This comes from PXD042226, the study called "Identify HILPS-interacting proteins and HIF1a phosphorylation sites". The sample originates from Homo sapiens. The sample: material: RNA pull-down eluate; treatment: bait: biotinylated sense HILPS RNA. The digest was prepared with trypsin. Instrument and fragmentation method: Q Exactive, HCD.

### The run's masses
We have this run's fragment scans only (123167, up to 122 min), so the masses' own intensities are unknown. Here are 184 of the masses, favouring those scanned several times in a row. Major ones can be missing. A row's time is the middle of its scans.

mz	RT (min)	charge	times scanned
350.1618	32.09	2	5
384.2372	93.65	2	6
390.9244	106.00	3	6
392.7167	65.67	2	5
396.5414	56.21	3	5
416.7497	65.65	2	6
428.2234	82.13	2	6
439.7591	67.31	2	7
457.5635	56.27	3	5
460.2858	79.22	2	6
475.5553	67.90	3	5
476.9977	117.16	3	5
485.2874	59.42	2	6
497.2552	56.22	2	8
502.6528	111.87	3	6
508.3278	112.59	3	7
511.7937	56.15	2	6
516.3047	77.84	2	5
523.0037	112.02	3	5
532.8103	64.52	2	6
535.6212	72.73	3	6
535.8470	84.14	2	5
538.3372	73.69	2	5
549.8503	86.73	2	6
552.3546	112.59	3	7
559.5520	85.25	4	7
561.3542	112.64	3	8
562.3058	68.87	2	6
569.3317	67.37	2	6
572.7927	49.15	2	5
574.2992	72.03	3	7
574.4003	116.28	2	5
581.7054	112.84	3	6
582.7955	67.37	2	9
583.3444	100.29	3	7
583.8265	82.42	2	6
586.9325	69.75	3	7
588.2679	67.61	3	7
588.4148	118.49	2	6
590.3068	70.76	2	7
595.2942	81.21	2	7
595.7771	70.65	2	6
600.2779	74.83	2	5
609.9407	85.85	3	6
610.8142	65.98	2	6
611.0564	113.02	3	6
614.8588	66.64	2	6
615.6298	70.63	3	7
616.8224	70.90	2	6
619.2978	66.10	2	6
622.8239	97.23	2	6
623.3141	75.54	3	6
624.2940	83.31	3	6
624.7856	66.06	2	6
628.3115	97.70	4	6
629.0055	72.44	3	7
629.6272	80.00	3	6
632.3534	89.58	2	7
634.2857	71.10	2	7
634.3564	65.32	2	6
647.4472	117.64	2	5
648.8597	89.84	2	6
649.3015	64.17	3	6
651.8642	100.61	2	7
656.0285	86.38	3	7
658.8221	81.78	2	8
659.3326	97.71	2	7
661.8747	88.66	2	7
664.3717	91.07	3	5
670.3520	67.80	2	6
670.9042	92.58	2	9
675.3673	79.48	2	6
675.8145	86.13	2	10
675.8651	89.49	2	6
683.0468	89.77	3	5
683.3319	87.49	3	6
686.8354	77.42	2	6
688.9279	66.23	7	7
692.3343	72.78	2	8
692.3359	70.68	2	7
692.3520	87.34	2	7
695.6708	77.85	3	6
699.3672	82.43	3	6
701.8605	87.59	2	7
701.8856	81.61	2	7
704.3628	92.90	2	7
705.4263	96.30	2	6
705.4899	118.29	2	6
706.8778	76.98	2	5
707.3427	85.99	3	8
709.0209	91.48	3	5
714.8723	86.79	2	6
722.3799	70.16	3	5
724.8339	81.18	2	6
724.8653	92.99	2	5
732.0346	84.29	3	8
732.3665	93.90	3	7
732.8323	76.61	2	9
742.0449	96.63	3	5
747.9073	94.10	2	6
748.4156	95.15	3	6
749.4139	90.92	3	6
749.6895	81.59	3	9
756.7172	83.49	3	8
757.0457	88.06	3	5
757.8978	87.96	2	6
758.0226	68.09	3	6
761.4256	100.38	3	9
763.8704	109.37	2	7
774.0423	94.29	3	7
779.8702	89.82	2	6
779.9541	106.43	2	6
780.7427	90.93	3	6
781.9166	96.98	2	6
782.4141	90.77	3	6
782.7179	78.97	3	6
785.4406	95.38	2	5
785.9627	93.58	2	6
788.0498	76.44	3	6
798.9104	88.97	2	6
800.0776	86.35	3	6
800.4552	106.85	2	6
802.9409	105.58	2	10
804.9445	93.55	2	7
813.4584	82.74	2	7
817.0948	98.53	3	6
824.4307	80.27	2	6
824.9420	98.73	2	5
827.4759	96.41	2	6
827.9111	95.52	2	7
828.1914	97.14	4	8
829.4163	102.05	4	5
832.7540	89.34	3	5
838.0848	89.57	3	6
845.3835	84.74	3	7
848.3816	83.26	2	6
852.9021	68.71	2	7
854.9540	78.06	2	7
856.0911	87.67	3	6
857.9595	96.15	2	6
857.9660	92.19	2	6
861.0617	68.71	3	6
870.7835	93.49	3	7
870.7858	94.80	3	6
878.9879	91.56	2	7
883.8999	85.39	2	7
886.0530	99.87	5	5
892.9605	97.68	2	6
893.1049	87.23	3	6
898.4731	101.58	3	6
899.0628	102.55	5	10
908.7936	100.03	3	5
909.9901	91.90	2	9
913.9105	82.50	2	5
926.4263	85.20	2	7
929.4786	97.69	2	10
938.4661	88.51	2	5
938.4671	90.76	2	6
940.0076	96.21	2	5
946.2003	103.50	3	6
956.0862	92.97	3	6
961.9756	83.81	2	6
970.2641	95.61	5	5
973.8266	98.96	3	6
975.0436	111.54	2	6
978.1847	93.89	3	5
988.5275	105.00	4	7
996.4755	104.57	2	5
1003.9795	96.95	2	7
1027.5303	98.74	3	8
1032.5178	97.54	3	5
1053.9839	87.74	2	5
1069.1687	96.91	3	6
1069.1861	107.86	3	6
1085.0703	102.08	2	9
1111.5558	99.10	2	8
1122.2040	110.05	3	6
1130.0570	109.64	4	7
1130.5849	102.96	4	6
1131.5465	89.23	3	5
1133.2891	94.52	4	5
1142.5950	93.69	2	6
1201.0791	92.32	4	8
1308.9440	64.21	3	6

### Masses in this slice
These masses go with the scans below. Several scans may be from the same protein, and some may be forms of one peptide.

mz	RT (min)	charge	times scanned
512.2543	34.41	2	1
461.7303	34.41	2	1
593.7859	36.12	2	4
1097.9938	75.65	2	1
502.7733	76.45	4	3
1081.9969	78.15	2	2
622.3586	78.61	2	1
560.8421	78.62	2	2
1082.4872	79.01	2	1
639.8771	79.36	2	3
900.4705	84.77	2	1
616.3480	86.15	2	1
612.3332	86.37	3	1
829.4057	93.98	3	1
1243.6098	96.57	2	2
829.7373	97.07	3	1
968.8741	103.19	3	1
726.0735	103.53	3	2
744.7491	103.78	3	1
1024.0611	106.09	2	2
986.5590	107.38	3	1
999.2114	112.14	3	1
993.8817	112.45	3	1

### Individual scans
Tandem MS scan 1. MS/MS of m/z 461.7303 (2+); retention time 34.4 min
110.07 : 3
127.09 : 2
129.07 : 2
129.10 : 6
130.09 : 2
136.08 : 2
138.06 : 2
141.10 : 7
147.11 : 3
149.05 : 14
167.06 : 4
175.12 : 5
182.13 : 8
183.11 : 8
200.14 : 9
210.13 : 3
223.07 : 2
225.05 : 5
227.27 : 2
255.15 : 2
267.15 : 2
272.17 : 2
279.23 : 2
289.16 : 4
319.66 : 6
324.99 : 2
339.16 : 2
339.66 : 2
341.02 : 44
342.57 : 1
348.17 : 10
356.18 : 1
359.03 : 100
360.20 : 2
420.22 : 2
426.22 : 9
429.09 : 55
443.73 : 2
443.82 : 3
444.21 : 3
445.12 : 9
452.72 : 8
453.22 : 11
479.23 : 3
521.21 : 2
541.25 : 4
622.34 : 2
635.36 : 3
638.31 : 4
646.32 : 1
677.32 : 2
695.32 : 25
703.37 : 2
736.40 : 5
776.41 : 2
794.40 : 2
First choice: QVGPDHNR, probability 99%
Interpreted peaks: {"H immonium": 110.07, "y(1)": 175.12, "a(2)": 200.14, "b(2)-H2O": 210.13, "b(3)-H2O": 267.15, "y(2)": 289.16, "y(5)^2": 319.66, "y(6)-H2O^2": 339.16, "y(6)-NH3^2": 339.66, "y(6)^2": 348.17, "y(3)": 426.22, "prec-H2O^2": 452.72, "prec-NH3^2": 453.22, "b(5)-H2O": 479.23, "y(4)": 541.25, "y(5)": 638.31, "y(6)-H2O": 677.32, "y(6)": 695.32, "y(7)": 794.40}

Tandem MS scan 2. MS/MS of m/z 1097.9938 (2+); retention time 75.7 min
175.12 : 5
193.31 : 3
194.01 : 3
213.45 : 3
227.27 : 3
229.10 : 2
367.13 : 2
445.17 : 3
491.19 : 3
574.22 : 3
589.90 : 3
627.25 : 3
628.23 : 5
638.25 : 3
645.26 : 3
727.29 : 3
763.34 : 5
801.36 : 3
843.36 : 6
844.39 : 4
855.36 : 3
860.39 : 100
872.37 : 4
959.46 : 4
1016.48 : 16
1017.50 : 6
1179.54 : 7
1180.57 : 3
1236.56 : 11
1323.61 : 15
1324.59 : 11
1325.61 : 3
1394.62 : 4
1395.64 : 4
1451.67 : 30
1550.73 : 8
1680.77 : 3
First choice: AENNSEVGASGYGVPGPTW[+31.9898]DR, probability 85%; something else, probability 15%
Interpreted peaks: {"y(1)": 175.12, "int NN": 229.10, "int ENNS": 445.17, "y(3)-NH3": 491.19, "b(6)-H2O": 627.25, "b(6)-NH3": 628.23, "b(6)": 645.26, "b(7)-NH3": 727.29, "y(6)": 763.34, "y(7)-NH3": 843.36, "a(9)": 844.39, "b(9)-NH3": 855.36, "y(7)": 860.39, "b(9)": 872.37, "y(8)": 959.46, "y(9)": 1016.48, "y(10)": 1179.54, "y(11)": 1236.56, "y(12)": 1323.61, "y(13)": 1394.62, "y(14)": 1451.67, "y(15)": 1550.73}

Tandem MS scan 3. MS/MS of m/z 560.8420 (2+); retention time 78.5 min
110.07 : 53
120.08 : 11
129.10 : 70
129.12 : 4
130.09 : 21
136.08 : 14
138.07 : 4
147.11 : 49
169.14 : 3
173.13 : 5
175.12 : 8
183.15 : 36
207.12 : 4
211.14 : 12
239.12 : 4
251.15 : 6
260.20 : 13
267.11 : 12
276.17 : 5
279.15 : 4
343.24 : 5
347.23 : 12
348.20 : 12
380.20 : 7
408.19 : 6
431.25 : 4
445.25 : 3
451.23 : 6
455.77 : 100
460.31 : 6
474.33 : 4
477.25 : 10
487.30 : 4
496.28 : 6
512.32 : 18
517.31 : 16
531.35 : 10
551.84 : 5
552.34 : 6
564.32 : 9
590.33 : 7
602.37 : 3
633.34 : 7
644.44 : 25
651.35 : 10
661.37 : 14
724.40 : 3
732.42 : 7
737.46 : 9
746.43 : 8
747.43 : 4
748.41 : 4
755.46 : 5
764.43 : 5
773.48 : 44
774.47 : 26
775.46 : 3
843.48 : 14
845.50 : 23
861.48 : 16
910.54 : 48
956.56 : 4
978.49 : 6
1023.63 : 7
First choice: PLHEIALSIK, probability 99%
Interpreted peaks: {"H immonium": 110.07, "y(1)-H2O": 129.10, "y(1)-NH3": 130.09, "y(1)": 147.11, "a(2)": 183.15, "b(2)": 211.14, "int HE-CO": 239.12, "int LH": 251.15, "y(2)": 260.20, "int HE": 267.11, "y(3)": 347.23, "b(3)": 348.20, "int LHE": 380.20, "b(8)^2": 431.25, "int HEIA": 451.23, "y(8)^2": 455.77, "y(4)": 460.31, "b(4)": 477.25, "y(9)^2": 512.32, "y(5)": 531.35, "prec-H2O^2": 551.84, "prec-H2O^2 iso1": 552.34, "b(5)": 590.33, "y(6)": 644.44, "b(6)": 661.37, "y(7)-H2O": 755.46, "y(7)": 773.48, "b(8)-H2O": 843.48, "b(8)": 861.48, "y(8)": 910.54, "b(9)-H2O": 956.56, "y(9)": 1023.63}

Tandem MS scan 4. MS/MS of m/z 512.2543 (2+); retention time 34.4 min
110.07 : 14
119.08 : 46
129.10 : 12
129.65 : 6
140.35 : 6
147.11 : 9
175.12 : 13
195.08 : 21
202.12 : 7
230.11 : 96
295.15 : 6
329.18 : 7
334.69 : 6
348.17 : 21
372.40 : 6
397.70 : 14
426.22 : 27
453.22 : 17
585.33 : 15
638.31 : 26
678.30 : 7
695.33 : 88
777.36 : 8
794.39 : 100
Relative to scan 1, the neutral mass is about 101.05 Da heavier. The peaks in common include scan 1's y(1), y(3), y(5), y(6), y(6)^2 and y(7).
First choice: TQVGPDHNR, probability 99%
Interpreted peaks: {"H immonium": 110.07, "y(1)": 175.12, "b(2)": 230.11, "b(3)": 329.18, "y(6)^2": 348.17, "y(7)^2": 397.70, "y(3)": 426.22, "y(8)-NH3^2": 453.22, "y(5)": 638.31, "y(6)-NH3": 678.30, "y(6)": 695.33, "y(7)": 794.39}

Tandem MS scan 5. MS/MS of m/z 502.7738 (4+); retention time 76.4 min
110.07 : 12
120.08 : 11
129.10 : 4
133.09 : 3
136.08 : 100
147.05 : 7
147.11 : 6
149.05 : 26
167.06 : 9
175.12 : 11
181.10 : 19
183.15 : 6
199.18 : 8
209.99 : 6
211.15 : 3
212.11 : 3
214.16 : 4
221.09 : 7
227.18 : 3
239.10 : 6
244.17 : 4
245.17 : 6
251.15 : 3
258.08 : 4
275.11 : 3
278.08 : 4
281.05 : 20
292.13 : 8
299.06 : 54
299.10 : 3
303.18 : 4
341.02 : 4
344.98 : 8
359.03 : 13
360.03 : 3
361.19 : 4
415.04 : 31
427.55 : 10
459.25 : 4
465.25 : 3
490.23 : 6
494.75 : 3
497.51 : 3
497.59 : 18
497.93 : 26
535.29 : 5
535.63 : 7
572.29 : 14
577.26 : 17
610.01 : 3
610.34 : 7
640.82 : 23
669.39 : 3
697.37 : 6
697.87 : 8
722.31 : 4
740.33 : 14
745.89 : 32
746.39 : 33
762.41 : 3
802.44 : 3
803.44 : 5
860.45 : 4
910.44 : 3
First choice: YQILPLHSQ[+0.9840]IPREEQR, probability 75%; YQILPLHSQIPREEQ[+0.9840]R, probability 15%
Same sequence; the site is what is uncertain.
Interpreted peaks, assuming the first: {"H immonium": 110.07, "Y immonium": 136.08, "y(1)": 175.12, "b(2)-NH3": 275.11, "b(2)": 292.13, "y(2)": 303.18, "y(10)^3": 427.55, "y(11)^3": 465.25, "y(12)^3": 497.59, "y(12)^3 iso1": 497.93, "y(13)^3": 535.29, "y(13)^3 iso1": 535.63, "y(9)^2": 572.29, "y(10)^2": 640.82, "y(11)^2": 697.37, "y(11)^2 iso1": 697.87, "y(12)^2": 745.89, "y(12)^2 iso1": 746.39, "y(13)^2": 802.44}

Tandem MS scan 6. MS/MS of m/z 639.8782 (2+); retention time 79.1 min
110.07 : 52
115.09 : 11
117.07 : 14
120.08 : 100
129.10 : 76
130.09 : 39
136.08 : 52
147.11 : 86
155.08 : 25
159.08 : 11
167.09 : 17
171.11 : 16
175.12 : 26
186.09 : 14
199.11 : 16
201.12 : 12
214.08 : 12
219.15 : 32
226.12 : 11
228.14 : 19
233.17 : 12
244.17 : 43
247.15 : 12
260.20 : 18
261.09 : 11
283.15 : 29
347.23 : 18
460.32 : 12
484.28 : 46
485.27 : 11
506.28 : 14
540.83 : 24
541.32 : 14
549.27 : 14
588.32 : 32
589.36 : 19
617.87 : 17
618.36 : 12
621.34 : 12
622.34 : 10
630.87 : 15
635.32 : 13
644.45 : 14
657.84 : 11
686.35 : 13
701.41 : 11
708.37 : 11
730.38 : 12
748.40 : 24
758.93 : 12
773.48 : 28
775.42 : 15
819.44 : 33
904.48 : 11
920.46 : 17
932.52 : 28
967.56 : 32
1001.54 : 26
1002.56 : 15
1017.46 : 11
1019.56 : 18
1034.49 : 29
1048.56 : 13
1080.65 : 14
Relative to scan 3, this peptide measures about 158.07 Da heavier. Recurring here: that scan's y(1), y(2), y(3), y(4), y(6) and y(7). Shifted by that mass: that scan's b(3) to 506.28 (b(4) here), b(4) to 635.32 (b(5) here), b(5) to 748.40 (b(6) here), b(6) to 819.44 (b(7) here), b(8) to 1019.56 (b(9) here).
First choice: TPLH[+57.0215]EIALSIK, probability 90%
Interpreted peaks: {"H immonium": 110.07, "y(1)-H2O": 129.10, "y(1)-NH3": 130.09, "y(1)": 147.11, "a(2)": 171.11, "b(2)": 199.11, "int LS": 201.12, "y(2)": 260.20, "y(3)": 347.23, "y(4)": 460.32, "y(8)^2": 484.28, "b(4)": 506.28, "y(9)^2": 540.83, "y(10)^2": 589.36, "prec-H2O^2": 630.87, "b(5)": 635.32, "y(6)": 644.45, "b(6)-H2O": 730.38, "b(6)": 748.40, "y(7)": 773.48, "b(7)": 819.44, "b(8)": 932.52, "y(8)": 967.56, "b(9)-H2O": 1001.54, "b(9)": 1019.56, "y(9)": 1080.65}

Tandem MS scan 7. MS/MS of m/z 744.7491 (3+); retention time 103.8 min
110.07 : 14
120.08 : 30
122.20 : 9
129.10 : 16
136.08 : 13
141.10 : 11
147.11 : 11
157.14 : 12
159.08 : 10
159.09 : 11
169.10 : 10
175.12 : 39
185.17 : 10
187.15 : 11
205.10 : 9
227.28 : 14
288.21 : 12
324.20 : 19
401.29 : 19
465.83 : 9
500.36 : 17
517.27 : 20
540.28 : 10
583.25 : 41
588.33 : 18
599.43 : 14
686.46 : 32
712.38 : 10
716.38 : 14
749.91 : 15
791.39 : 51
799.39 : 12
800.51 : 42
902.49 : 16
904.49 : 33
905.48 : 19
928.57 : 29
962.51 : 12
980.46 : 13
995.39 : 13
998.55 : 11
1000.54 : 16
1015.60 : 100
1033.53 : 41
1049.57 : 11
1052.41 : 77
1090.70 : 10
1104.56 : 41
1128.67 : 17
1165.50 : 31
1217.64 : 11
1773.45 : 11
First choice: KFESE[+57.0215]ILEAISQNSVVIIR, probability 30%; KFE[+57.0215]SEILEAISQNSVVIIR, probability 30%; something else, probability 40%
Same sequence; the site is what is uncertain.
Interpreted peaks, assuming the first: {"F immonium": 120.08, "y(1)": 175.12, "y(2)": 288.21, "y(3)": 401.29, "y(4)": 500.36, "b(8)^2": 517.27, "y(5)": 599.43, "y(6)": 686.46, "b(6)": 791.39, "y(7)": 800.51, "b(7)": 904.49, "y(8)": 928.57, "y(9)-NH3": 998.55, "y(9)": 1015.60, "b(8)": 1033.53, "b(9)": 1104.56, "y(10)": 1128.67, "b(10)": 1217.64}

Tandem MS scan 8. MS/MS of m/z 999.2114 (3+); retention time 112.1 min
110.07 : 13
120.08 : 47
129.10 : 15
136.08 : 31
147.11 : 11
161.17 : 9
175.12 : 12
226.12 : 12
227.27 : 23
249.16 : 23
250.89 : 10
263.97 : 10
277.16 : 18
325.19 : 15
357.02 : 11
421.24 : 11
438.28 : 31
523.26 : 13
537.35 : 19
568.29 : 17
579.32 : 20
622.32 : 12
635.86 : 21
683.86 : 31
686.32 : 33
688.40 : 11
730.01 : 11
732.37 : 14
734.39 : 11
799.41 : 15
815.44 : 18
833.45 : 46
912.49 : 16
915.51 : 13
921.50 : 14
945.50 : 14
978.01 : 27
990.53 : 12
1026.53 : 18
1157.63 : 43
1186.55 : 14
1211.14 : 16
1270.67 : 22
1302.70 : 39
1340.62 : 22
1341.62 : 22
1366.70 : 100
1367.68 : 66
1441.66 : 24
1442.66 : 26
First choice: YIETLNVPGAVLVFLPGWNLIYTM[+15.9949]QK, probability 90%
Interpreted peaks: {"F immonium": 120.08, "y(1)-H2O": 129.10, "Y immonium": 136.08, "y(1)": 147.11, "int PGA": 226.12, "a(2)": 249.16, "b(2)": 277.16, "int VPGA": 325.19, "int PGAVL": 438.28, "y(4)": 523.26, "int PGWNL": 568.29, "y(5)-CH4SO": 622.32, "y(11)^2": 683.86, "y(5)": 686.32, "y(6)": 799.41, "b(7)-H2O": 815.44, "b(7)": 833.45, "y(7)": 912.49, "y(8)": 1026.53, "b(11)": 1157.63, "y(11)": 1366.70}

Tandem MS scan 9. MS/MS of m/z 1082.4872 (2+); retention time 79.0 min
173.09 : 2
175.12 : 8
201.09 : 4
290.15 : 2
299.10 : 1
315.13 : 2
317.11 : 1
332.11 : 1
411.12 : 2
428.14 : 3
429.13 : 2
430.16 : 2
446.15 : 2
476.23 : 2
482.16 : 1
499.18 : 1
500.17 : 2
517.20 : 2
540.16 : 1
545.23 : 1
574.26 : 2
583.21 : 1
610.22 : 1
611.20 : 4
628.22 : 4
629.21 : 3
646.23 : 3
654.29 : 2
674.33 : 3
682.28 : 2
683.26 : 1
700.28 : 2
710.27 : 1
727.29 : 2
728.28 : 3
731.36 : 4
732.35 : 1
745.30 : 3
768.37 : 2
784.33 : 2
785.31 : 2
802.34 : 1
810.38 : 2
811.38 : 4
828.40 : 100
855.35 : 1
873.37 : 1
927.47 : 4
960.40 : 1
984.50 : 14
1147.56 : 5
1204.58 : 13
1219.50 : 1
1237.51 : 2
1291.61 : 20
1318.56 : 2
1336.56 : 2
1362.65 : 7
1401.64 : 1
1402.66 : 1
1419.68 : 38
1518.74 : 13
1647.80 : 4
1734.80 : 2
First choice: AENN[+0.9840]SEVGASGYGVPGPTWDR, probability 90%; AEN[+0.9840]NSEVGASGYGVPGPTWDR, probability 10%
Same sequence; the site is what is uncertain.
Interpreted peaks, assuming the first: {"a(2)": 173.09, "y(1)": 175.12, "b(2)": 201.09, "y(2)": 290.15, "int NN[+0.9840]S-H2O": 299.10, "b(3)": 315.13, "int NN[+0.9840]S": 317.11, "int N[+0.9840]SE": 332.11, "b(4)": 430.16, "int ENN[+0.9840]S": 446.15, "y(3)": 476.23, "b(5)-H2O": 499.18, "b(5)-NH3": 500.17, "b(5)": 517.20, "b(6)-H2O": 628.22, "b(6)-NH3": 629.21, "b(6)": 646.23, "int PGPTWD": 654.29, "y(5)": 674.33, "b(7)-H2O": 727.29, "b(7)-NH3": 728.28, "y(6)": 731.36, "b(7)": 745.30, "b(8)-H2O": 784.33, "b(8)-NH3": 785.31, "b(8)": 802.34, "y(7)-H2O": 810.38, "y(7)-NH3": 811.38, "y(7)": 828.40, "b(9)-H2O": 855.35, "b(9)": 873.37, "y(8)": 927.47, "b(10)": 960.40, "y(9)": 984.50, "y(10)": 1147.56, "y(11)": 1204.58, "b(13)-H2O": 1219.50, "b(13)": 1237.51, "y(12)": 1291.61, "b(14)-H2O": 1318.56, "b(14)": 1336.56, "y(13)": 1362.65, "y(14)-H2O": 1401.64, "y(14)-NH3": 1402.66, "y(14)": 1419.68, "y(15)": 1518.74, "y(16)": 1647.80, "y(17)": 1734.80}

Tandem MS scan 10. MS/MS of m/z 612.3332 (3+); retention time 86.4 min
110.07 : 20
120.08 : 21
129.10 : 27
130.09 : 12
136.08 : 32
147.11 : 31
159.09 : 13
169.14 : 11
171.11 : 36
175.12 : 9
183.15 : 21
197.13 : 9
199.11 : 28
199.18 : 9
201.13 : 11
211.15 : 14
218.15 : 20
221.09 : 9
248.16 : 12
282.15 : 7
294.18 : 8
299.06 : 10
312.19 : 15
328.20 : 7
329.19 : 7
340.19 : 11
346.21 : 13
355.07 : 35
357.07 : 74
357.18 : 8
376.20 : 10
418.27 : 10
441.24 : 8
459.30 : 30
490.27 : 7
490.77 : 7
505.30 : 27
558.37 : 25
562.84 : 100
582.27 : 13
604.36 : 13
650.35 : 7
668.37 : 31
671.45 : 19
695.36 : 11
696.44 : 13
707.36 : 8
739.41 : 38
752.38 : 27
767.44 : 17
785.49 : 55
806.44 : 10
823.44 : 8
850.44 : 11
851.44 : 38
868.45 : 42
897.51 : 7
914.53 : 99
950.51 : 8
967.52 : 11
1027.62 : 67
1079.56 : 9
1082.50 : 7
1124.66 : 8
First choice: QLYH[+57.0215]LGVVEAYSGLTK, probability 30%; something else, probability 70%
Interpreted peaks: {"H immonium": 110.07, "y(1)-H2O": 129.10, "y(1)-NH3": 130.09, "Y immonium": 136.08, "y(1)": 147.11, "y(4)-NH3^2": 201.13, "y(2)": 248.16, "b(6)-H2O^2": 376.20, "y(4)": 418.27, "y(5)": 505.30, "b(4)-NH3": 582.27, "y(6)": 668.37, "b(5)-NH3": 695.36, "y(7)": 739.41, "b(6)-NH3": 752.38, "y(8)-H2O": 850.44, "b(7)-NH3": 851.44, "y(8)": 868.45, "b(8)-NH3": 950.51, "y(9)": 967.52, "b(9)-NH3": 1079.56}

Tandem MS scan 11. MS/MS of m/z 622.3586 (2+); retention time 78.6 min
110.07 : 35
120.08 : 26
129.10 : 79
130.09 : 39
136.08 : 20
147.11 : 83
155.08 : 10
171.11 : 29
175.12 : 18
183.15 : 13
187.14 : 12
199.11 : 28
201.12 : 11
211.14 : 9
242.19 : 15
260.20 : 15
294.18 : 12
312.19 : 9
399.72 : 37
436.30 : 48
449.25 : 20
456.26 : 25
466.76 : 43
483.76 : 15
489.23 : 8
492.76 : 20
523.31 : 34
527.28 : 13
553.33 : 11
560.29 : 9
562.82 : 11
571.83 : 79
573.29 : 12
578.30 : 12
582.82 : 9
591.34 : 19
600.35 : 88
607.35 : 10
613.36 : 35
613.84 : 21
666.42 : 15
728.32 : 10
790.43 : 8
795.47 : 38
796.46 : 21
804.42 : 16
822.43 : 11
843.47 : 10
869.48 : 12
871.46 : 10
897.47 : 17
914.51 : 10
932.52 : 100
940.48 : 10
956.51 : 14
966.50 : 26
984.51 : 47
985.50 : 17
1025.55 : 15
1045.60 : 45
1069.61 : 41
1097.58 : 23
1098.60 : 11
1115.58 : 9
First choice: unassigned

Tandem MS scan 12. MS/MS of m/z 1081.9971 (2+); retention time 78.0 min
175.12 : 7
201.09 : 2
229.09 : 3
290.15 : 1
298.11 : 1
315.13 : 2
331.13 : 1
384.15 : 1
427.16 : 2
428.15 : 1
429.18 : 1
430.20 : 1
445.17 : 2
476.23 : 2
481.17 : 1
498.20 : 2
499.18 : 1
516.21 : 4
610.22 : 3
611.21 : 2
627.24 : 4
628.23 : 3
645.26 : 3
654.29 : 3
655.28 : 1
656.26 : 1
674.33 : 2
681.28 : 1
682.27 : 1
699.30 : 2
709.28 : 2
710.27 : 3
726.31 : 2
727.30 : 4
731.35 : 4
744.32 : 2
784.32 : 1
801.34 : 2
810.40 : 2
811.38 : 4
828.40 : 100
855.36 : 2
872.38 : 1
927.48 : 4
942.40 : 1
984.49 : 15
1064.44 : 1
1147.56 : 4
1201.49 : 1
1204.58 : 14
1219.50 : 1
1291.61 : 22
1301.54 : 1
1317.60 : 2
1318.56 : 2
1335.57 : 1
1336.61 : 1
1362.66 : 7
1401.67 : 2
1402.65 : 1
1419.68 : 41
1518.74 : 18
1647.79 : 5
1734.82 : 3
Against scan 9, this peptide measures about 0.98 Da lighter. Shared peaks include scan 9's y(10), y(11), y(12), y(13), y(14), y(15), y(16) and y(17). Shifted by that mass: that scan's b(4) to 429.18, b(5) to 516.21, b(6) to 645.26, b(7) to 744.32, b(8) to 801.34.
First choice: AENNSEVGASGYGVPGPTWDR, probability 99%
Interpreted peaks: {"y(1)": 175.12, "b(2)": 201.09, "int NN": 229.09, "y(2)": 290.15, "b(3)": 315.13, "int NSE": 331.13, "b(4)": 429.18, "int NSEV": 430.20, "int ENNS": 445.17, "y(3)": 476.23, "b(5)-H2O": 498.20, "b(5)-NH3": 499.18, "b(5)": 516.21, "b(6)-H2O": 627.24, "b(6)-NH3": 628.23, "b(6)": 645.26, "int PGPTWD": 654.29, "y(5)": 674.33, "b(7)-H2O": 726.31, "b(7)-NH3": 727.30, "y(6)": 731.35, "b(7)": 744.32, "b(8)-NH3": 784.32, "b(8)": 801.34, "y(7)-H2O": 810.40, "y(7)-NH3": 811.38, "y(7)": 828.40, "b(9)-NH3": 855.36, "b(9)": 872.38, "y(8)": 927.48, "b(10)-NH3": 942.40, "y(9)": 984.49, "y(10)": 1147.56, "y(11)": 1204.58, "b(13)-NH3": 1219.50, "y(12)": 1291.61, "b(14)-H2O": 1317.60, "b(14)-NH3": 1318.56, "y(13)": 1362.66, "y(14)-H2O": 1401.67, "y(14)-NH3": 1402.65, "y(14)": 1419.68, "y(15)": 1518.74, "y(16)": 1647.79, "y(17)": 1734.82}

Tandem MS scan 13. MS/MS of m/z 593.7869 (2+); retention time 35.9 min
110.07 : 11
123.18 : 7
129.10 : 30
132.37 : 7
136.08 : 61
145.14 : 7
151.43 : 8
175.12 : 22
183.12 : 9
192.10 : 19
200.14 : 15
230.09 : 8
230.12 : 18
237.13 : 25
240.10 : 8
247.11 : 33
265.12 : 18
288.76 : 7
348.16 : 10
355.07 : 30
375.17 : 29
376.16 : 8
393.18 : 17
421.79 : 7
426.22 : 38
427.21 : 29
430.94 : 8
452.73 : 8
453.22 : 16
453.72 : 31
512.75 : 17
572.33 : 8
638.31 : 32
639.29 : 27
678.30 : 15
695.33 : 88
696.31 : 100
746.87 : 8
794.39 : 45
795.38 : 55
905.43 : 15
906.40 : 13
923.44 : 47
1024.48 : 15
Compared with scan 4, this peptide measures about 163.07 Da heavier. Shared peaks include that scan's y(1), y(3), y(5), y(6), y(6)^2 and y(7). Moved by the same mass: that scan's b(2) to 393.18 (b(3) here).
First choice: YTQVGPDHNR, probability 99%
Interpreted peaks: {"H immonium": 110.07, "Y immonium": 136.08, "y(1)": 175.12, "int TQ": 230.12, "a(2)": 237.13, "b(2)-H2O": 247.11, "b(2)": 265.12, "y(6)^2": 348.16, "b(3)-H2O": 375.17, "b(3)-NH3": 376.16, "b(3)": 393.18, "y(3)": 426.22, "y(8)-H2O^2": 452.73, "y(8)-NH3^2": 453.22, "y(5)": 638.31, "y(6)-NH3": 678.30, "y(6)": 695.33, "y(7)": 794.39, "y(8)-NH3": 905.43}

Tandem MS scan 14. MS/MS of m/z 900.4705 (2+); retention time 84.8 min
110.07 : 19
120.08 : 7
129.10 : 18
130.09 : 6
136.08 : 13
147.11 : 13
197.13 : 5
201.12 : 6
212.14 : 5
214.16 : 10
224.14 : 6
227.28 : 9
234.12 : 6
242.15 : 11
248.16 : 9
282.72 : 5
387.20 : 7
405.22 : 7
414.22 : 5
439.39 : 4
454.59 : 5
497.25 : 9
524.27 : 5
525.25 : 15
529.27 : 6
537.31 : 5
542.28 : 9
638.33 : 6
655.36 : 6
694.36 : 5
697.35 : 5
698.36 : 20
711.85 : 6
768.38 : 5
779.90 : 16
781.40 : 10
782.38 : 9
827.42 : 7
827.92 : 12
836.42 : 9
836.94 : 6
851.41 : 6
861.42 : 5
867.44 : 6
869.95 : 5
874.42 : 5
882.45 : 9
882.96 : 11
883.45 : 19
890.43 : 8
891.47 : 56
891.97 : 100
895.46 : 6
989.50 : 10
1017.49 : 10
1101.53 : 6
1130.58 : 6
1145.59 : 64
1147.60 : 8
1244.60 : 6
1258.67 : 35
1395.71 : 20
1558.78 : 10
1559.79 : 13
First choice: QLYHLGVVEAYSGLTK, carrying a sodium ion in place of a proton (+21.982 Da) at an undetermined site, probability 90%
Interpreted peaks: {"H immonium": 110.07, "y(1)-H2O": 129.10, "y(1)-NH3": 130.09, "Y immonium": 136.08, "y(1)": 147.11, "a(2)": 214.16, "b(2)-H2O": 224.14, "b(2)": 242.15, "y(2)": 248.16, "b(3)-H2O": 387.20, "b(3)": 405.22, "int LYH": 414.22, "b(4)-H2O": 524.27, "b(4)-NH3": 525.25, "b(4)": 542.28, "b(5)-NH3": 638.33, "b(5)": 655.36, "b(6)-H2O": 694.36, "y(13)^2": 698.36, "b(13)-NH3^2": 711.85, "b(14)-NH3^2": 768.38, "y(14)^2": 779.90, "b(15)^2": 827.42, "y(15)-NH3^2": 827.92, "y(8)": 890.43, "prec-H2O^2": 891.47, "prec-NH3^2": 891.97, "y(9)": 989.50, "y(11)": 1145.59, "y(12)": 1258.67, "y(13)": 1395.71, "y(14)": 1558.78, "y(14) iso1": 1559.79}

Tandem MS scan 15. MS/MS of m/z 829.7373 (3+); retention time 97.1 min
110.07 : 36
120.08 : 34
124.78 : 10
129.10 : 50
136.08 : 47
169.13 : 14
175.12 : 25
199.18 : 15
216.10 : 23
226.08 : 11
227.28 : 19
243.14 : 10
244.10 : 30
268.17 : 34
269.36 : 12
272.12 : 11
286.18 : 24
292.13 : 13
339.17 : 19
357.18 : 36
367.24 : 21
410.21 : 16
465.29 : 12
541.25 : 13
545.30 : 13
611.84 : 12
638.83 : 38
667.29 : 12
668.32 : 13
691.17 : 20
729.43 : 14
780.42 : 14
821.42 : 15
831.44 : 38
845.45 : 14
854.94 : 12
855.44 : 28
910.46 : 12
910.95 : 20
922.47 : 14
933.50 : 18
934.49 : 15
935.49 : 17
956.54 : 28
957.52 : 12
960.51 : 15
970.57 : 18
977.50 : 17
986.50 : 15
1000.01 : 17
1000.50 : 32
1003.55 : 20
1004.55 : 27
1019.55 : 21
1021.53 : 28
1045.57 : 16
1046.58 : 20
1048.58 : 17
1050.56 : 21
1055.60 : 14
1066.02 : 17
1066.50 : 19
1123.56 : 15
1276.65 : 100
First choice: NELMYQLEQ[+0.9840]DHDLQAILQER, probability 80%; something else, probability 20%
Interpreted peaks: {"H immonium": 110.07, "Y immonium": 136.08, "y(1)": 175.12, "a(2)": 216.10, "b(2)-H2O": 226.08, "b(2)": 244.10, "b(3)-H2O": 339.17, "b(3)": 357.18, "y(4)": 545.30, "y(10)^2": 611.84, "y(6)": 729.43, "y(14)^2": 854.94, "y(15)-NH3^2": 910.46, "y(8)": 970.57, "y(16)^2": 1000.50, "y(17)^2": 1066.02}

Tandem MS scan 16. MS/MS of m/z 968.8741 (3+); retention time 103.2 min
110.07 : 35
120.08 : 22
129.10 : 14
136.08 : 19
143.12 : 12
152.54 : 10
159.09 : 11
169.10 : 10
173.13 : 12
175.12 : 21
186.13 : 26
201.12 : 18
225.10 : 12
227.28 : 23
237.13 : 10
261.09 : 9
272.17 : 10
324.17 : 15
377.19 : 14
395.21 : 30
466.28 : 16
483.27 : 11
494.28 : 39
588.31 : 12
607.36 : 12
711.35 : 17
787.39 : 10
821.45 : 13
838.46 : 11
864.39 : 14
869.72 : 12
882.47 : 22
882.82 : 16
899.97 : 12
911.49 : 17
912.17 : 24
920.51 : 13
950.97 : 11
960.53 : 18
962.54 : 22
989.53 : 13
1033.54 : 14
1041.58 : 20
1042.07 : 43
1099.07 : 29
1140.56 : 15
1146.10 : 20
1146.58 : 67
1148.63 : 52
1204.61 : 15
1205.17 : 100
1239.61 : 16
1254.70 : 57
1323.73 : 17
First choice: GISHVIVDEIHERDINTDFLLVVLR picked at isotope +2, probability 90%
Interpreted peaks: {"H immonium": 110.07, "F immonium": 120.08, "a(2)": 143.12, "int IS-CO": 173.13, "y(1)": 175.12, "int IS": 201.12, "int HV": 237.13, "int SHV": 324.17, "b(4)-H2O": 377.19, "b(4)": 395.21, "b(5)": 494.28, "b(6)": 607.36, "b(8)": 821.45, "y(15)-H2O^2": 911.49, "y(15)^2": 920.51, "prec-NH3^3": 962.54, "y(17)^2": 1041.58, "y(17)^2 iso1": 1042.07, "y(18)^2": 1099.07, "y(19)^2": 1148.63, "y(20)^2": 1205.17, "y(21)^2": 1254.70}

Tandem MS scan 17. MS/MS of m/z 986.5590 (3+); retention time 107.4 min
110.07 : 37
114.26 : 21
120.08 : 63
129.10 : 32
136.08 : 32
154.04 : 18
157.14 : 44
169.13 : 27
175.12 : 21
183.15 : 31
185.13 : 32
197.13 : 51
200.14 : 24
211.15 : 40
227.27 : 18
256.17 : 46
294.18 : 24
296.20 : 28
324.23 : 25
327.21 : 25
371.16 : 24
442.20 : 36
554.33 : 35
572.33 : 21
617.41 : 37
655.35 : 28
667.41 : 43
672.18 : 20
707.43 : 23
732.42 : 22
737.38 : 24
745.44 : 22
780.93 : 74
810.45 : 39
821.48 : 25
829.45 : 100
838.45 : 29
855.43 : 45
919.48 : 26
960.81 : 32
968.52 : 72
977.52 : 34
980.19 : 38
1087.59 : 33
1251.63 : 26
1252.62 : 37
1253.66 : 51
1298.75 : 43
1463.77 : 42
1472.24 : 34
First choice: LGGIGQFLAKAIEPPPLDAVIEAEHTLR picked at isotope +2, probability 90%
Interpreted peaks: {"H immonium": 110.07, "F immonium": 120.08, "y(1)": 175.12, "a(3)": 200.14, "y(5)": 655.35, "y(14)^2": 780.93, "y(15)^2": 829.45, "y(7)": 855.43, "y(8)": 968.52, "y(18)-NH3^2": 977.52, "prec-NH3^3": 980.19, "y(11)": 1253.66, "b(13)": 1298.75, "y(13)": 1463.77}

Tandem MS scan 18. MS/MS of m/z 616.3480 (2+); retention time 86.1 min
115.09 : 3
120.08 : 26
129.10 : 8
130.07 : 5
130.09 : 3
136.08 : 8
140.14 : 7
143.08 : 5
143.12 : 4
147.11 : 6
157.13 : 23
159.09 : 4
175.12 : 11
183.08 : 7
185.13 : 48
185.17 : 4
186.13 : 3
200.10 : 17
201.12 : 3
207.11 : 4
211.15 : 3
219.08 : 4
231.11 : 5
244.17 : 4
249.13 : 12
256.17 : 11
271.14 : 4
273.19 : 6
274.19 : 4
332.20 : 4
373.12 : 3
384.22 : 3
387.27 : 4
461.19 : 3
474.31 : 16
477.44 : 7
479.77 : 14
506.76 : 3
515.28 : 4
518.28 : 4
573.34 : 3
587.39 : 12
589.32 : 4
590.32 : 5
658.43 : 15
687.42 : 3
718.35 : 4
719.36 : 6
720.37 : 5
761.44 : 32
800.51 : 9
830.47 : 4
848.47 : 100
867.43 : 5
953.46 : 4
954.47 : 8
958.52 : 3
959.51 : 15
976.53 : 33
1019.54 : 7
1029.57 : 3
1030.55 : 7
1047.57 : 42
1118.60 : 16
First choice: LAAQSCALSLVR, probability 99%
Interpreted peaks: {"int AA-CO": 115.09, "int AA": 143.08, "a(2)": 157.13, "y(1)": 175.12, "b(2)": 185.13, "int AQ": 200.10, "int LS": 201.12, "b(3)": 256.17, "int AAQ": 271.14, "y(2)": 274.19, "b(4)": 384.22, "y(3)": 387.27, "y(4)": 474.31, "y(9)-H2O^2": 479.77, "y(10)-H2O^2": 515.28, "y(5)": 587.39, "y(6)": 658.43, "y(7)": 761.44, "y(8)-H2O": 830.47, "y(8)": 848.47, "b(10)": 958.52, "y(9)-NH3": 959.51, "y(9)": 976.53, "y(10)-NH3": 1030.55, "y(10)": 1047.57, "y(11)": 1118.60}

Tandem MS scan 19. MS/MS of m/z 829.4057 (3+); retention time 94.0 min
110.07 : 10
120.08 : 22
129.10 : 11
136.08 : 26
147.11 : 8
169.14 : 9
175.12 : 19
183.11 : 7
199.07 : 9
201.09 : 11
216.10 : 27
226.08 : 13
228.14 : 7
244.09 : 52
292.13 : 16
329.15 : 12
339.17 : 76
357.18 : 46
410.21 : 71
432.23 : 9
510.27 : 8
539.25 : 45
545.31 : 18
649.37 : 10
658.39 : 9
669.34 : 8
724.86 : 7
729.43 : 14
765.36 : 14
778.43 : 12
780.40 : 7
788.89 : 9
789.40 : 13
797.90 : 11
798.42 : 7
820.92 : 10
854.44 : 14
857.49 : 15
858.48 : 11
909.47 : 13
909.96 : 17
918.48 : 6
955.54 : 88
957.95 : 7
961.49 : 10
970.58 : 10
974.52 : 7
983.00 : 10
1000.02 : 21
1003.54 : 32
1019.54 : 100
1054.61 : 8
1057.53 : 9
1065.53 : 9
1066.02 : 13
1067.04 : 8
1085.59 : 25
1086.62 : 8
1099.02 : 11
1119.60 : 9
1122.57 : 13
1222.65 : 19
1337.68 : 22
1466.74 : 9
First choice: NELMYQLEQDHDLQAILQER, probability 99%
Interpreted peaks: {"H immonium": 110.07, "Y immonium": 136.08, "y(1)": 175.12, "a(2)": 216.10, "b(2)-H2O": 226.08, "b(2)": 244.09, "int YQ": 292.13, "b(3)-H2O": 339.17, "b(3)": 357.18, "y(3)": 432.23, "y(4)": 545.31, "y(5)": 658.39, "y(11)^2": 669.34, "y(12)-NH3^2": 724.86, "y(6)": 729.43, "y(13)-H2O^2": 788.89, "y(13)-NH3^2": 789.40, "y(13)^2": 797.90, "y(14)^2": 854.44, "y(7)": 857.49, "y(15)-H2O^2": 909.47, "y(15)-NH3^2": 909.96, "y(15)^2": 918.48, "y(8)": 970.58, "y(16)^2": 1000.02, "y(17)^2": 1065.53, "y(9)": 1085.59, "y(10)": 1222.65, "y(11)": 1337.68}

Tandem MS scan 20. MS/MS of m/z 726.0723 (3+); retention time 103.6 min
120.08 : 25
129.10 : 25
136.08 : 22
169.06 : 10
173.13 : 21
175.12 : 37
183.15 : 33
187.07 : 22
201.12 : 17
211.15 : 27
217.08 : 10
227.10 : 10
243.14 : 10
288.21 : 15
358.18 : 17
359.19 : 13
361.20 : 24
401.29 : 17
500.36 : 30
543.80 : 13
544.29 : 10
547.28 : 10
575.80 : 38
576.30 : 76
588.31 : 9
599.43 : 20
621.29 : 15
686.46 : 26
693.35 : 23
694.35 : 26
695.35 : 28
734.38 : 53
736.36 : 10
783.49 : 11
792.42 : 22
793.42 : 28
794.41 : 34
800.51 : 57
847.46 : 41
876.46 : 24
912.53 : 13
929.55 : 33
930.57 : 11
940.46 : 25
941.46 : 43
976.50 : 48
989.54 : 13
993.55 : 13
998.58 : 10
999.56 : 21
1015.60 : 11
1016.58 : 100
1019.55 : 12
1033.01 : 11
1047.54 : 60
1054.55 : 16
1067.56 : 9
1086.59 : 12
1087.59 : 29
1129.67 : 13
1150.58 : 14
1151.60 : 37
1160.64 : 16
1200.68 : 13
First choice: KFESEILEAISQ[+0.9840]NSVVIIR, probability 98%
Interpreted peaks: {"F immonium": 120.08, "int IS-CO": 173.13, "y(1)": 175.12, "int IS": 201.12, "int ES": 217.08, "int EI": 243.14, "y(2)": 288.21, "y(3)": 401.29, "y(4)": 500.36, "y(5)": 599.43, "b(5)": 621.29, "y(6)": 686.46, "b(6)": 734.38, "y(7)-NH3": 783.49, "y(7)": 800.51, "b(7)": 847.46, "y(8)-NH3": 912.53, "y(8)": 929.55, "b(8)": 976.50, "y(9)-H2O": 998.58, "y(9)-NH3": 999.56, "y(9)": 1016.58, "a(9)": 1019.55, "b(9)": 1047.54, "y(10)": 1129.67, "b(10)": 1160.64}

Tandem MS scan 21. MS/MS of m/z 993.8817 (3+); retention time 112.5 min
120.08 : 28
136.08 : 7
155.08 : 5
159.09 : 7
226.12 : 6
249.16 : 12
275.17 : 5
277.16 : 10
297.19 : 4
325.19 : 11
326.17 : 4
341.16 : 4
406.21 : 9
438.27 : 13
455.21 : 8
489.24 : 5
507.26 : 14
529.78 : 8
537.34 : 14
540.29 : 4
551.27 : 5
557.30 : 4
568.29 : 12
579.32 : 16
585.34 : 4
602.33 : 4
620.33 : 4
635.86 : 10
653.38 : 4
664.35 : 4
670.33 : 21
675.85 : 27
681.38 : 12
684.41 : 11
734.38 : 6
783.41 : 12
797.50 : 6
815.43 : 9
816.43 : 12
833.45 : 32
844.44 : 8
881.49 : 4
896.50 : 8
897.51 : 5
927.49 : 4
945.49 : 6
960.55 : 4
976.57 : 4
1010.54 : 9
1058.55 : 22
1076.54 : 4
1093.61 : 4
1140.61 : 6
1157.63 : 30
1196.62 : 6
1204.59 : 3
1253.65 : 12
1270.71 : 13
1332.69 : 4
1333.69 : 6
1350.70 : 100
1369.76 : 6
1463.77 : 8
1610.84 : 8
Against scan 8, the neutral mass is about 15.99 Da lighter. Shared peaks include scan 8's b(2), b(7) and b(11). Shifted by that mass: scan 8's y(4) to 507.26, y(5) to 670.33, y(6) to 783.41, y(7) to 896.50, y(8) to 1010.54.
First choice: YIETLNVPGAVLVFLPGWNLIYTMQK, probability 99%
Interpreted peaks: {"F immonium": 120.08, "Y immonium": 136.08, "int PG": 155.08, "W immonium": 159.09, "int PGA": 226.12, "a(2)": 249.16, "y(2)": 275.17, "b(2)": 277.16, "int VPGA": 325.19, "int PGW": 341.16, "y(3)": 406.21, "int PGAVL": 438.27, "int PGWN": 455.21, "b(4)-H2O": 489.24, "y(4)": 507.26, "int PGAVLV": 537.34, "int PGWNL": 568.29, "b(5)-H2O": 602.33, "b(5)": 620.33, "y(5)": 670.33, "y(11)^2": 675.85, "int PGWNLI": 681.38, "b(6)": 734.38, "y(6)": 783.41, "b(7)-H2O": 815.43, "b(7)-NH3": 816.43, "b(7)": 833.45, "y(7)": 896.50, "y(8)": 1010.54, "b(10)": 1058.55, "b(11)-NH3": 1140.61, "b(11)": 1157.63, "y(9)": 1196.62, "y(10)": 1253.65, "b(12)": 1270.71, "y(11)-H2O": 1332.69, "y(11)-H2O iso1": 1333.69, "y(11)": 1350.70, "b(13)": 1369.76, "y(12)": 1463.77, "y(13)": 1610.84}

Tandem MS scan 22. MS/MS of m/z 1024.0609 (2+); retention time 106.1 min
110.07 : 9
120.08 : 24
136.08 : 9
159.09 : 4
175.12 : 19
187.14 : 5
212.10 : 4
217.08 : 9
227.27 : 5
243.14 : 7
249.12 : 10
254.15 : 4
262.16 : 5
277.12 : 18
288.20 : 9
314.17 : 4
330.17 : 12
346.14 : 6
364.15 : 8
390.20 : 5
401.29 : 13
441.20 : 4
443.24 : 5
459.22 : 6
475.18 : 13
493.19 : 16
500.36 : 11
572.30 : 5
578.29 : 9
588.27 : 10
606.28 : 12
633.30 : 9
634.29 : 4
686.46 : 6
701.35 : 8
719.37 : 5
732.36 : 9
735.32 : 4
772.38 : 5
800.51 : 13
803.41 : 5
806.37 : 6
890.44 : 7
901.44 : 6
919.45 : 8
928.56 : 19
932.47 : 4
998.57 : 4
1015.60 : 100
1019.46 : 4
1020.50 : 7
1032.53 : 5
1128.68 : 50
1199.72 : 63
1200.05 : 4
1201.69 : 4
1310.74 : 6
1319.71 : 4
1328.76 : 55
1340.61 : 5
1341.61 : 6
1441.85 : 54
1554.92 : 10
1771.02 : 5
Against scan 20, the neutral mass is about 129.09 Da lighter. The peaks in common include that scan's y(1), y(2), y(3), y(4), y(6) and y(7).
First choice: FESEILEAISQNSVVIIR, probability 99%
Interpreted peaks: {"F immonium": 120.08, "y(1)": 175.12, "int ES": 217.08, "int EI": 243.14, "a(2)": 249.12, "b(2)": 277.12, "y(2)": 288.20, "int LEA": 314.17, "int SEI": 330.17, "b(3)": 364.15, "y(3)": 401.29, "b(4)-H2O": 475.18, "b(4)": 493.19, "y(4)": 500.36, "a(5)": 578.29, "b(5)-H2O": 588.27, "b(5)": 606.28, "y(6)": 686.46, "b(6)-H2O": 701.35, "b(6)": 719.37, "y(7)": 800.51, "b(8)-H2O": 901.44, "b(8)": 919.45, "y(8)": 928.56, "y(9)-NH3": 998.57, "y(9)": 1015.60, "b(9)": 1032.53, "y(10)": 1128.68, "y(11)": 1199.72, "y(12)-H2O": 1310.74, "y(12)": 1328.76, "y(13)": 1441.85, "y(14)": 1554.92, "y(16)": 1771.02}

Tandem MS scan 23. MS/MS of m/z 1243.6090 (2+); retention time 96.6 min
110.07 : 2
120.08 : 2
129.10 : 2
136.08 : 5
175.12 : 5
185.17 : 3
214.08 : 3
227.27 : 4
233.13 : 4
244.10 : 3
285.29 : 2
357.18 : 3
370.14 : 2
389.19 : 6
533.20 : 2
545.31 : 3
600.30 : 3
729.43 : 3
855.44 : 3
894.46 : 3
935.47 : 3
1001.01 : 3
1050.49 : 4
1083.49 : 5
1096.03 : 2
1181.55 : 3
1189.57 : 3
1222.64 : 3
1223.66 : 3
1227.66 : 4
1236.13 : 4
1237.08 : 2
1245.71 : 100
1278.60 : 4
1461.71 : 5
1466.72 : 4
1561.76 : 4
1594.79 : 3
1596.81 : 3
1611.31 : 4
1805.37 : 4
Same neutral mass as scan 19, at another charge, but 3 min later. Shared peaks include scan 19's b(2), b(3), y(1), y(4) and y(6).
First choice: NELMYQLEQDHDLQAILQER, probability 90%
Interpreted peaks: {"H immonium": 110.07, "Y immonium": 136.08, "y(1)": 175.12, "b(2)": 244.10, "b(3)": 357.18, "y(4)": 545.31, "y(6)": 729.43, "y(13)": 1594.79}

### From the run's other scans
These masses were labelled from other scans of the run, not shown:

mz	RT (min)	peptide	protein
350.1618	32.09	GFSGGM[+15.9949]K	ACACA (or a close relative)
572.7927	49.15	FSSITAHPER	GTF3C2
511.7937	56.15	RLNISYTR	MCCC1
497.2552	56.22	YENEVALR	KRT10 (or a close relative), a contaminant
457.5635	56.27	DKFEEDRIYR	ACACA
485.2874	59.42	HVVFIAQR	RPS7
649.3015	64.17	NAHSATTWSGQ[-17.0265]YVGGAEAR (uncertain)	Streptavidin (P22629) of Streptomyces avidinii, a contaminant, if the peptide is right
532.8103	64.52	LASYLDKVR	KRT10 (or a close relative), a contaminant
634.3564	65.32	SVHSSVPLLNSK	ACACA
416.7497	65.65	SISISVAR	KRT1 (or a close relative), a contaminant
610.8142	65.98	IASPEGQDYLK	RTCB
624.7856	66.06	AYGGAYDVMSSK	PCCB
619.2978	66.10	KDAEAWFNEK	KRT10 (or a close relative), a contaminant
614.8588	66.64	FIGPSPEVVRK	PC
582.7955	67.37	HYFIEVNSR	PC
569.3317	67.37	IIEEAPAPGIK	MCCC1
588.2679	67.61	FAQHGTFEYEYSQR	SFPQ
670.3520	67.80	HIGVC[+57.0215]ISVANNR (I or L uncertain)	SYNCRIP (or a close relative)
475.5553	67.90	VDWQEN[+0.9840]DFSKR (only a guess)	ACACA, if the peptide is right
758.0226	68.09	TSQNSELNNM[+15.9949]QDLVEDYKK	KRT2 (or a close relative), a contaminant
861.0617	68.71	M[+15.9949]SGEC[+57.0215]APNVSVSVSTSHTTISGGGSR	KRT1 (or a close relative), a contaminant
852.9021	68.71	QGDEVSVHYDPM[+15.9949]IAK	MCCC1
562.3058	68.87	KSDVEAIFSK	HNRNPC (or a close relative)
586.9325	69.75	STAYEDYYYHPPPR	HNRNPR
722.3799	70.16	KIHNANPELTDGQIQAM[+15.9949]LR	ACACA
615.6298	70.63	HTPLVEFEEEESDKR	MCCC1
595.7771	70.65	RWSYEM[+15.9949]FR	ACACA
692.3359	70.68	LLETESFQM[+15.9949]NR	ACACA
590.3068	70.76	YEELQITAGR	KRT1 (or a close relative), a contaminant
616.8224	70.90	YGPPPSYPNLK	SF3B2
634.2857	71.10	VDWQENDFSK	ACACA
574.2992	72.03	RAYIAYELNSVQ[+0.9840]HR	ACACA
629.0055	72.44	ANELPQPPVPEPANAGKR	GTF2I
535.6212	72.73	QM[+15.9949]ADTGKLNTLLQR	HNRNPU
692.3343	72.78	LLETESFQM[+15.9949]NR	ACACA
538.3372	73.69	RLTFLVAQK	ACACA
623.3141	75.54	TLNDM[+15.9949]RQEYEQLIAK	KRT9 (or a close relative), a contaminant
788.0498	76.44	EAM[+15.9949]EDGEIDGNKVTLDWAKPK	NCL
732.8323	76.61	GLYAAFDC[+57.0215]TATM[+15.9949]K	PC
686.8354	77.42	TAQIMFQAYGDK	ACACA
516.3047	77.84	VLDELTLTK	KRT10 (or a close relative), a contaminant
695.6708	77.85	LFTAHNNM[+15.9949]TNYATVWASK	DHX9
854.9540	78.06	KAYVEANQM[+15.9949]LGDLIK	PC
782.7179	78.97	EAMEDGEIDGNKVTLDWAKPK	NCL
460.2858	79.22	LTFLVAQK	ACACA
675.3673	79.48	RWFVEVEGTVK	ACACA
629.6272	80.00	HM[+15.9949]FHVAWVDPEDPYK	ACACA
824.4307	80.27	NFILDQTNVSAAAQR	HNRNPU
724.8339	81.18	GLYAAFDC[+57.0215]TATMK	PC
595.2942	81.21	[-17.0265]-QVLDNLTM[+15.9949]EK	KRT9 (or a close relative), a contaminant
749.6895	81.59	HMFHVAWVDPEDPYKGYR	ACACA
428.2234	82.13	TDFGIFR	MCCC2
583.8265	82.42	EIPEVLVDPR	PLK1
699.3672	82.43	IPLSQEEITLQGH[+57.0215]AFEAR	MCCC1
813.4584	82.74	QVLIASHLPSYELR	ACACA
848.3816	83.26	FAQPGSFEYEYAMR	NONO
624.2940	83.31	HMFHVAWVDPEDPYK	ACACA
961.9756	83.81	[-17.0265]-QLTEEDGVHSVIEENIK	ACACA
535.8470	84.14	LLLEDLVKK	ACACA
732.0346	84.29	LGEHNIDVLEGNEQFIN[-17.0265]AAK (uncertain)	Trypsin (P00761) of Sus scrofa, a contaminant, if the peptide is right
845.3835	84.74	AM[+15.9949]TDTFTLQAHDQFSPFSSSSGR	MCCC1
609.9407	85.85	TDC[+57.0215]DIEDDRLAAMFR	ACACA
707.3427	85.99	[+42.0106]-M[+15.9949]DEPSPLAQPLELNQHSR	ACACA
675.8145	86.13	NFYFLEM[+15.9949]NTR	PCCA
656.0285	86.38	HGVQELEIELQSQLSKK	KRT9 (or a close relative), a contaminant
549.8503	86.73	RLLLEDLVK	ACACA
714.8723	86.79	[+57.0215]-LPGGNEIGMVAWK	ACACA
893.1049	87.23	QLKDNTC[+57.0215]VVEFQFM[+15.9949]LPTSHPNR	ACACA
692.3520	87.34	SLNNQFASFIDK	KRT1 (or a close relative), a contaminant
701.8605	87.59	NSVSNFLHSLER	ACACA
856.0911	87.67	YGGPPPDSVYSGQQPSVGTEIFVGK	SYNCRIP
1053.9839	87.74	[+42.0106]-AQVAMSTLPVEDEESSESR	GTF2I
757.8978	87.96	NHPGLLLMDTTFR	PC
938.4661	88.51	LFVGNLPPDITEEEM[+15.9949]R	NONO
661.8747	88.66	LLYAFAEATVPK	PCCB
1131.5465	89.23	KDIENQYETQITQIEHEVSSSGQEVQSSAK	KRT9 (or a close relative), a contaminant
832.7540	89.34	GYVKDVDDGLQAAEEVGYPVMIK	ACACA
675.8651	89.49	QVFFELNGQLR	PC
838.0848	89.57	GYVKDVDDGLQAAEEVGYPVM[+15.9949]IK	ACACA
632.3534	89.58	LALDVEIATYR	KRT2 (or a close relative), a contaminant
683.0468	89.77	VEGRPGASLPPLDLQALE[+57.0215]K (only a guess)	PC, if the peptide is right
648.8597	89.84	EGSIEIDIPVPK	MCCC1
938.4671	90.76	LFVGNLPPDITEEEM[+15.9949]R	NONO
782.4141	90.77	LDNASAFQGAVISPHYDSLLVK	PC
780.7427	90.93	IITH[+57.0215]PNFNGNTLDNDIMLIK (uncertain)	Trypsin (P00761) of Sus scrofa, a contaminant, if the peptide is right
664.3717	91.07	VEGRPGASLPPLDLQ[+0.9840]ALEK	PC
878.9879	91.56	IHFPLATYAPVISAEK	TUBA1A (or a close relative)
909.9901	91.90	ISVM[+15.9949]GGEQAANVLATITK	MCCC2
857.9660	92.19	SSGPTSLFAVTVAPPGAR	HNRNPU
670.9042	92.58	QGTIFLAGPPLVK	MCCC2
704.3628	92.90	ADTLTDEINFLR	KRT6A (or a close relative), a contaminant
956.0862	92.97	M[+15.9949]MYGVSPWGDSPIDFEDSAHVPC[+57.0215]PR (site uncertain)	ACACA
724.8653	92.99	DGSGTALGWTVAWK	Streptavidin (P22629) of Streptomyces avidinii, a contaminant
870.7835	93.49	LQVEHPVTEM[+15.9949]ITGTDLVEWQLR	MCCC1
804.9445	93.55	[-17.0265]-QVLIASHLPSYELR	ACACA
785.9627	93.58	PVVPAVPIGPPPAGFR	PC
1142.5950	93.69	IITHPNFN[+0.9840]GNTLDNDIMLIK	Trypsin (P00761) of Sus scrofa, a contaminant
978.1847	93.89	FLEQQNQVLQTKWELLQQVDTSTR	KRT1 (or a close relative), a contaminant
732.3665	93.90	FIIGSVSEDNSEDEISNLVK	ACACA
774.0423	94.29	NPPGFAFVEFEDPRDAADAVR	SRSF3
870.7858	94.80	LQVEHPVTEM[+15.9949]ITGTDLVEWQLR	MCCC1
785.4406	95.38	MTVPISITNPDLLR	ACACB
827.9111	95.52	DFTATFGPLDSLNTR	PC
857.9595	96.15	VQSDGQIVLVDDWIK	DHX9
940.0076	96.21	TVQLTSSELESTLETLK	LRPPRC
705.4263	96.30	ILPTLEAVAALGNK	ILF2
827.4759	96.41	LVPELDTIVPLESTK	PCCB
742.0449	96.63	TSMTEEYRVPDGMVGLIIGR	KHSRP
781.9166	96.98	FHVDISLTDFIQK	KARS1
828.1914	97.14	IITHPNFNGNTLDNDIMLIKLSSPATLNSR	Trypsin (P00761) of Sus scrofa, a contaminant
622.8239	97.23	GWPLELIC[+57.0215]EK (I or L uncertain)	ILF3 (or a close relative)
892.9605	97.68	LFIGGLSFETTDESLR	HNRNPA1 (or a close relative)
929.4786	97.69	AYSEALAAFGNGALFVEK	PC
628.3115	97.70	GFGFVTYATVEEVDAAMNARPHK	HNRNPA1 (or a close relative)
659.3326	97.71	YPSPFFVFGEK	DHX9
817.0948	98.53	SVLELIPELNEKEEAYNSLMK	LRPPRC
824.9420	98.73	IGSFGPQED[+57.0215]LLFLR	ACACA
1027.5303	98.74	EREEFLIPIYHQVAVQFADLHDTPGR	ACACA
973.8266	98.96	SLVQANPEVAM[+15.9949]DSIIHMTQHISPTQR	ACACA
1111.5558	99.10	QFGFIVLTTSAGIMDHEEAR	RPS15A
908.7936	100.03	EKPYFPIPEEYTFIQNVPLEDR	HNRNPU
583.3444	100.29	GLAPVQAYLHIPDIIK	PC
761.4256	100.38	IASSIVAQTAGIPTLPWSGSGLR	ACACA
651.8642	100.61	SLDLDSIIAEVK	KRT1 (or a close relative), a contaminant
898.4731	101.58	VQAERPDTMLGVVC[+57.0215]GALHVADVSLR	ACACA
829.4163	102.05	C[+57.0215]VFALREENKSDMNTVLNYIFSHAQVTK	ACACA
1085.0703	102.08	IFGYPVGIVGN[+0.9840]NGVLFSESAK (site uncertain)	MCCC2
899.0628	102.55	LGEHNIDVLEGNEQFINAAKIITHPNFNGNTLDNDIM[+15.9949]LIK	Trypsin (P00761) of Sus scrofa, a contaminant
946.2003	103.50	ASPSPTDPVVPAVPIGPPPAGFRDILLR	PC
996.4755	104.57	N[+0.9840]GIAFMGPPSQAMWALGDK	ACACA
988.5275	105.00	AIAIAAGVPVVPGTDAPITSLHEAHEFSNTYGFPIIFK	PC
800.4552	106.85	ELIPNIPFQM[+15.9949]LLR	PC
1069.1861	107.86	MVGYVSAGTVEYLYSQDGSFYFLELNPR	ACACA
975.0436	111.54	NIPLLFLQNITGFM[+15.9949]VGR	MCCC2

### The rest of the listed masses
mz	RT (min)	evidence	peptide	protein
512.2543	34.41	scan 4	TQVGPDHNR	DHX9
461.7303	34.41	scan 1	QVGPDHNR	DHX9
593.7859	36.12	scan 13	YTQVGPDHNR	DHX9
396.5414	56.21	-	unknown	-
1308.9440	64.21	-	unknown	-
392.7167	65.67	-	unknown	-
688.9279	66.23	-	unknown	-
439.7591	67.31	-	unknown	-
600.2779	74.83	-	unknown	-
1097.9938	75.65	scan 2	AENNSEVGASGYGVPGPTW[+31.9898]DR	DHX9
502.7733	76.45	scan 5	YQILPLHSQ[+0.9840]IPREEQR (site uncertain)	DHX9
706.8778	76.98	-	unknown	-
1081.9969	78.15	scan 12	AENNSEVGASGYGVPGPTWDR	DHX9
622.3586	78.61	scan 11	unknown	-
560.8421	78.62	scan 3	PLHEIALSIK	DHX9
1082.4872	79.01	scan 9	AENN[+0.9840]SEVGASGYGVPGPTWDR (site uncertain)	DHX9
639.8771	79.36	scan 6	TPLH[+57.0215]EIALSIK	DHX9
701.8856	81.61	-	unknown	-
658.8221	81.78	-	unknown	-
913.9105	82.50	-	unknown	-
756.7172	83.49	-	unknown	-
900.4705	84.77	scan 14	QLYHLGVVEAYSGLTK and a sodium ion in place of a proton (+21.982 Da), position not fixed by the fragments	DHX9
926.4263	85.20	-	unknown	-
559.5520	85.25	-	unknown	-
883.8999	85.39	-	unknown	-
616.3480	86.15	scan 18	LAAQSCALSLVR	DHX9
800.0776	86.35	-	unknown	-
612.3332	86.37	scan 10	QLYH[+57.0215]LGVVEAYSGLTK (only a guess)	DHX9, if the peptide is right
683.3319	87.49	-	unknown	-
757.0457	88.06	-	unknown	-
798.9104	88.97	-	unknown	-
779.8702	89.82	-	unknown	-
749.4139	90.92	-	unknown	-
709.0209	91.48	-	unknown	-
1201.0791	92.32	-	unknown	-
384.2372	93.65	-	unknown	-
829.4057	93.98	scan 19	NELMYQLEQDHDLQAILQER	DHX9
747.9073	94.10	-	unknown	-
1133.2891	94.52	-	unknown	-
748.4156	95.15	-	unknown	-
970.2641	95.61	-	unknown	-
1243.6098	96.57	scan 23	NELMYQLEQDHDLQAILQER	DHX9
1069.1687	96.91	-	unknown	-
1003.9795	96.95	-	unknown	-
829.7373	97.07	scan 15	NELMYQLEQ[+0.9840]DHDLQAILQER (uncertain)	DHX9, if the peptide is right
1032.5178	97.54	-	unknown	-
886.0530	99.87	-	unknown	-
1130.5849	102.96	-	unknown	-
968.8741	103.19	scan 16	GISHVIVDEIHERDINTDFLLVVLR picked at isotope +2	DHX9
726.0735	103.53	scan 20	KFESEILEAISQ[+0.9840]NSVVIIR	DHX9
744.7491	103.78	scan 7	KFESE[+57.0215]ILEAISQNSVVIIR (only a guess)	DHX9, if the peptide is right
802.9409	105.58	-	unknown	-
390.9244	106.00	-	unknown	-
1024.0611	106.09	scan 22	FESEILEAISQNSVVIIR	DHX9
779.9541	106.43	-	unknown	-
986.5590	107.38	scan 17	LGGIGQFLAKAIEPPPLDAVIEAEHTLR picked at isotope +2	DHX9
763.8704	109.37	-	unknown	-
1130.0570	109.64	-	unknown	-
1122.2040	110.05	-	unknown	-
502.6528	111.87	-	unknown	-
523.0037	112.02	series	likely an ethoxylated polymer, one of a series 44.026 Da apart in neutral mass	-
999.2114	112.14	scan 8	YIETLNVPGAVLVFLPGWNLIYTM[+15.9949]QK	DHX9
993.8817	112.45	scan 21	YIETLNVPGAVLVFLPGWNLIYTMQK	DHX9
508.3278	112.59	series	likely an ethoxylated polymer, one of a series 44.026 Da apart in neutral mass	-
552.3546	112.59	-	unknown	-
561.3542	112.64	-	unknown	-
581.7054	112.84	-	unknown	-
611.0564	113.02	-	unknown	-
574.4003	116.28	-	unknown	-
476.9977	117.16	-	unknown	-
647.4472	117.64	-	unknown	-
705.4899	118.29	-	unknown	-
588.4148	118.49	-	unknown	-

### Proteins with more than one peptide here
- Scans 1, 2, 3, 4, 5, 6, 8, 9, 12, 13, 14, 16, 17, 18, 19, 20, 21, 22 and 23: 15 peptides of ATP-dependent RNA helicase A (DHX9, Q08211). These scans cover residues 121-141, 200-209, 237-264, 366-385, 392-410, 504-528, 643-668, 681-696, 796-806 and 810-837 of its 1270 residues. Scans 7, 10 and 15 may belong here too.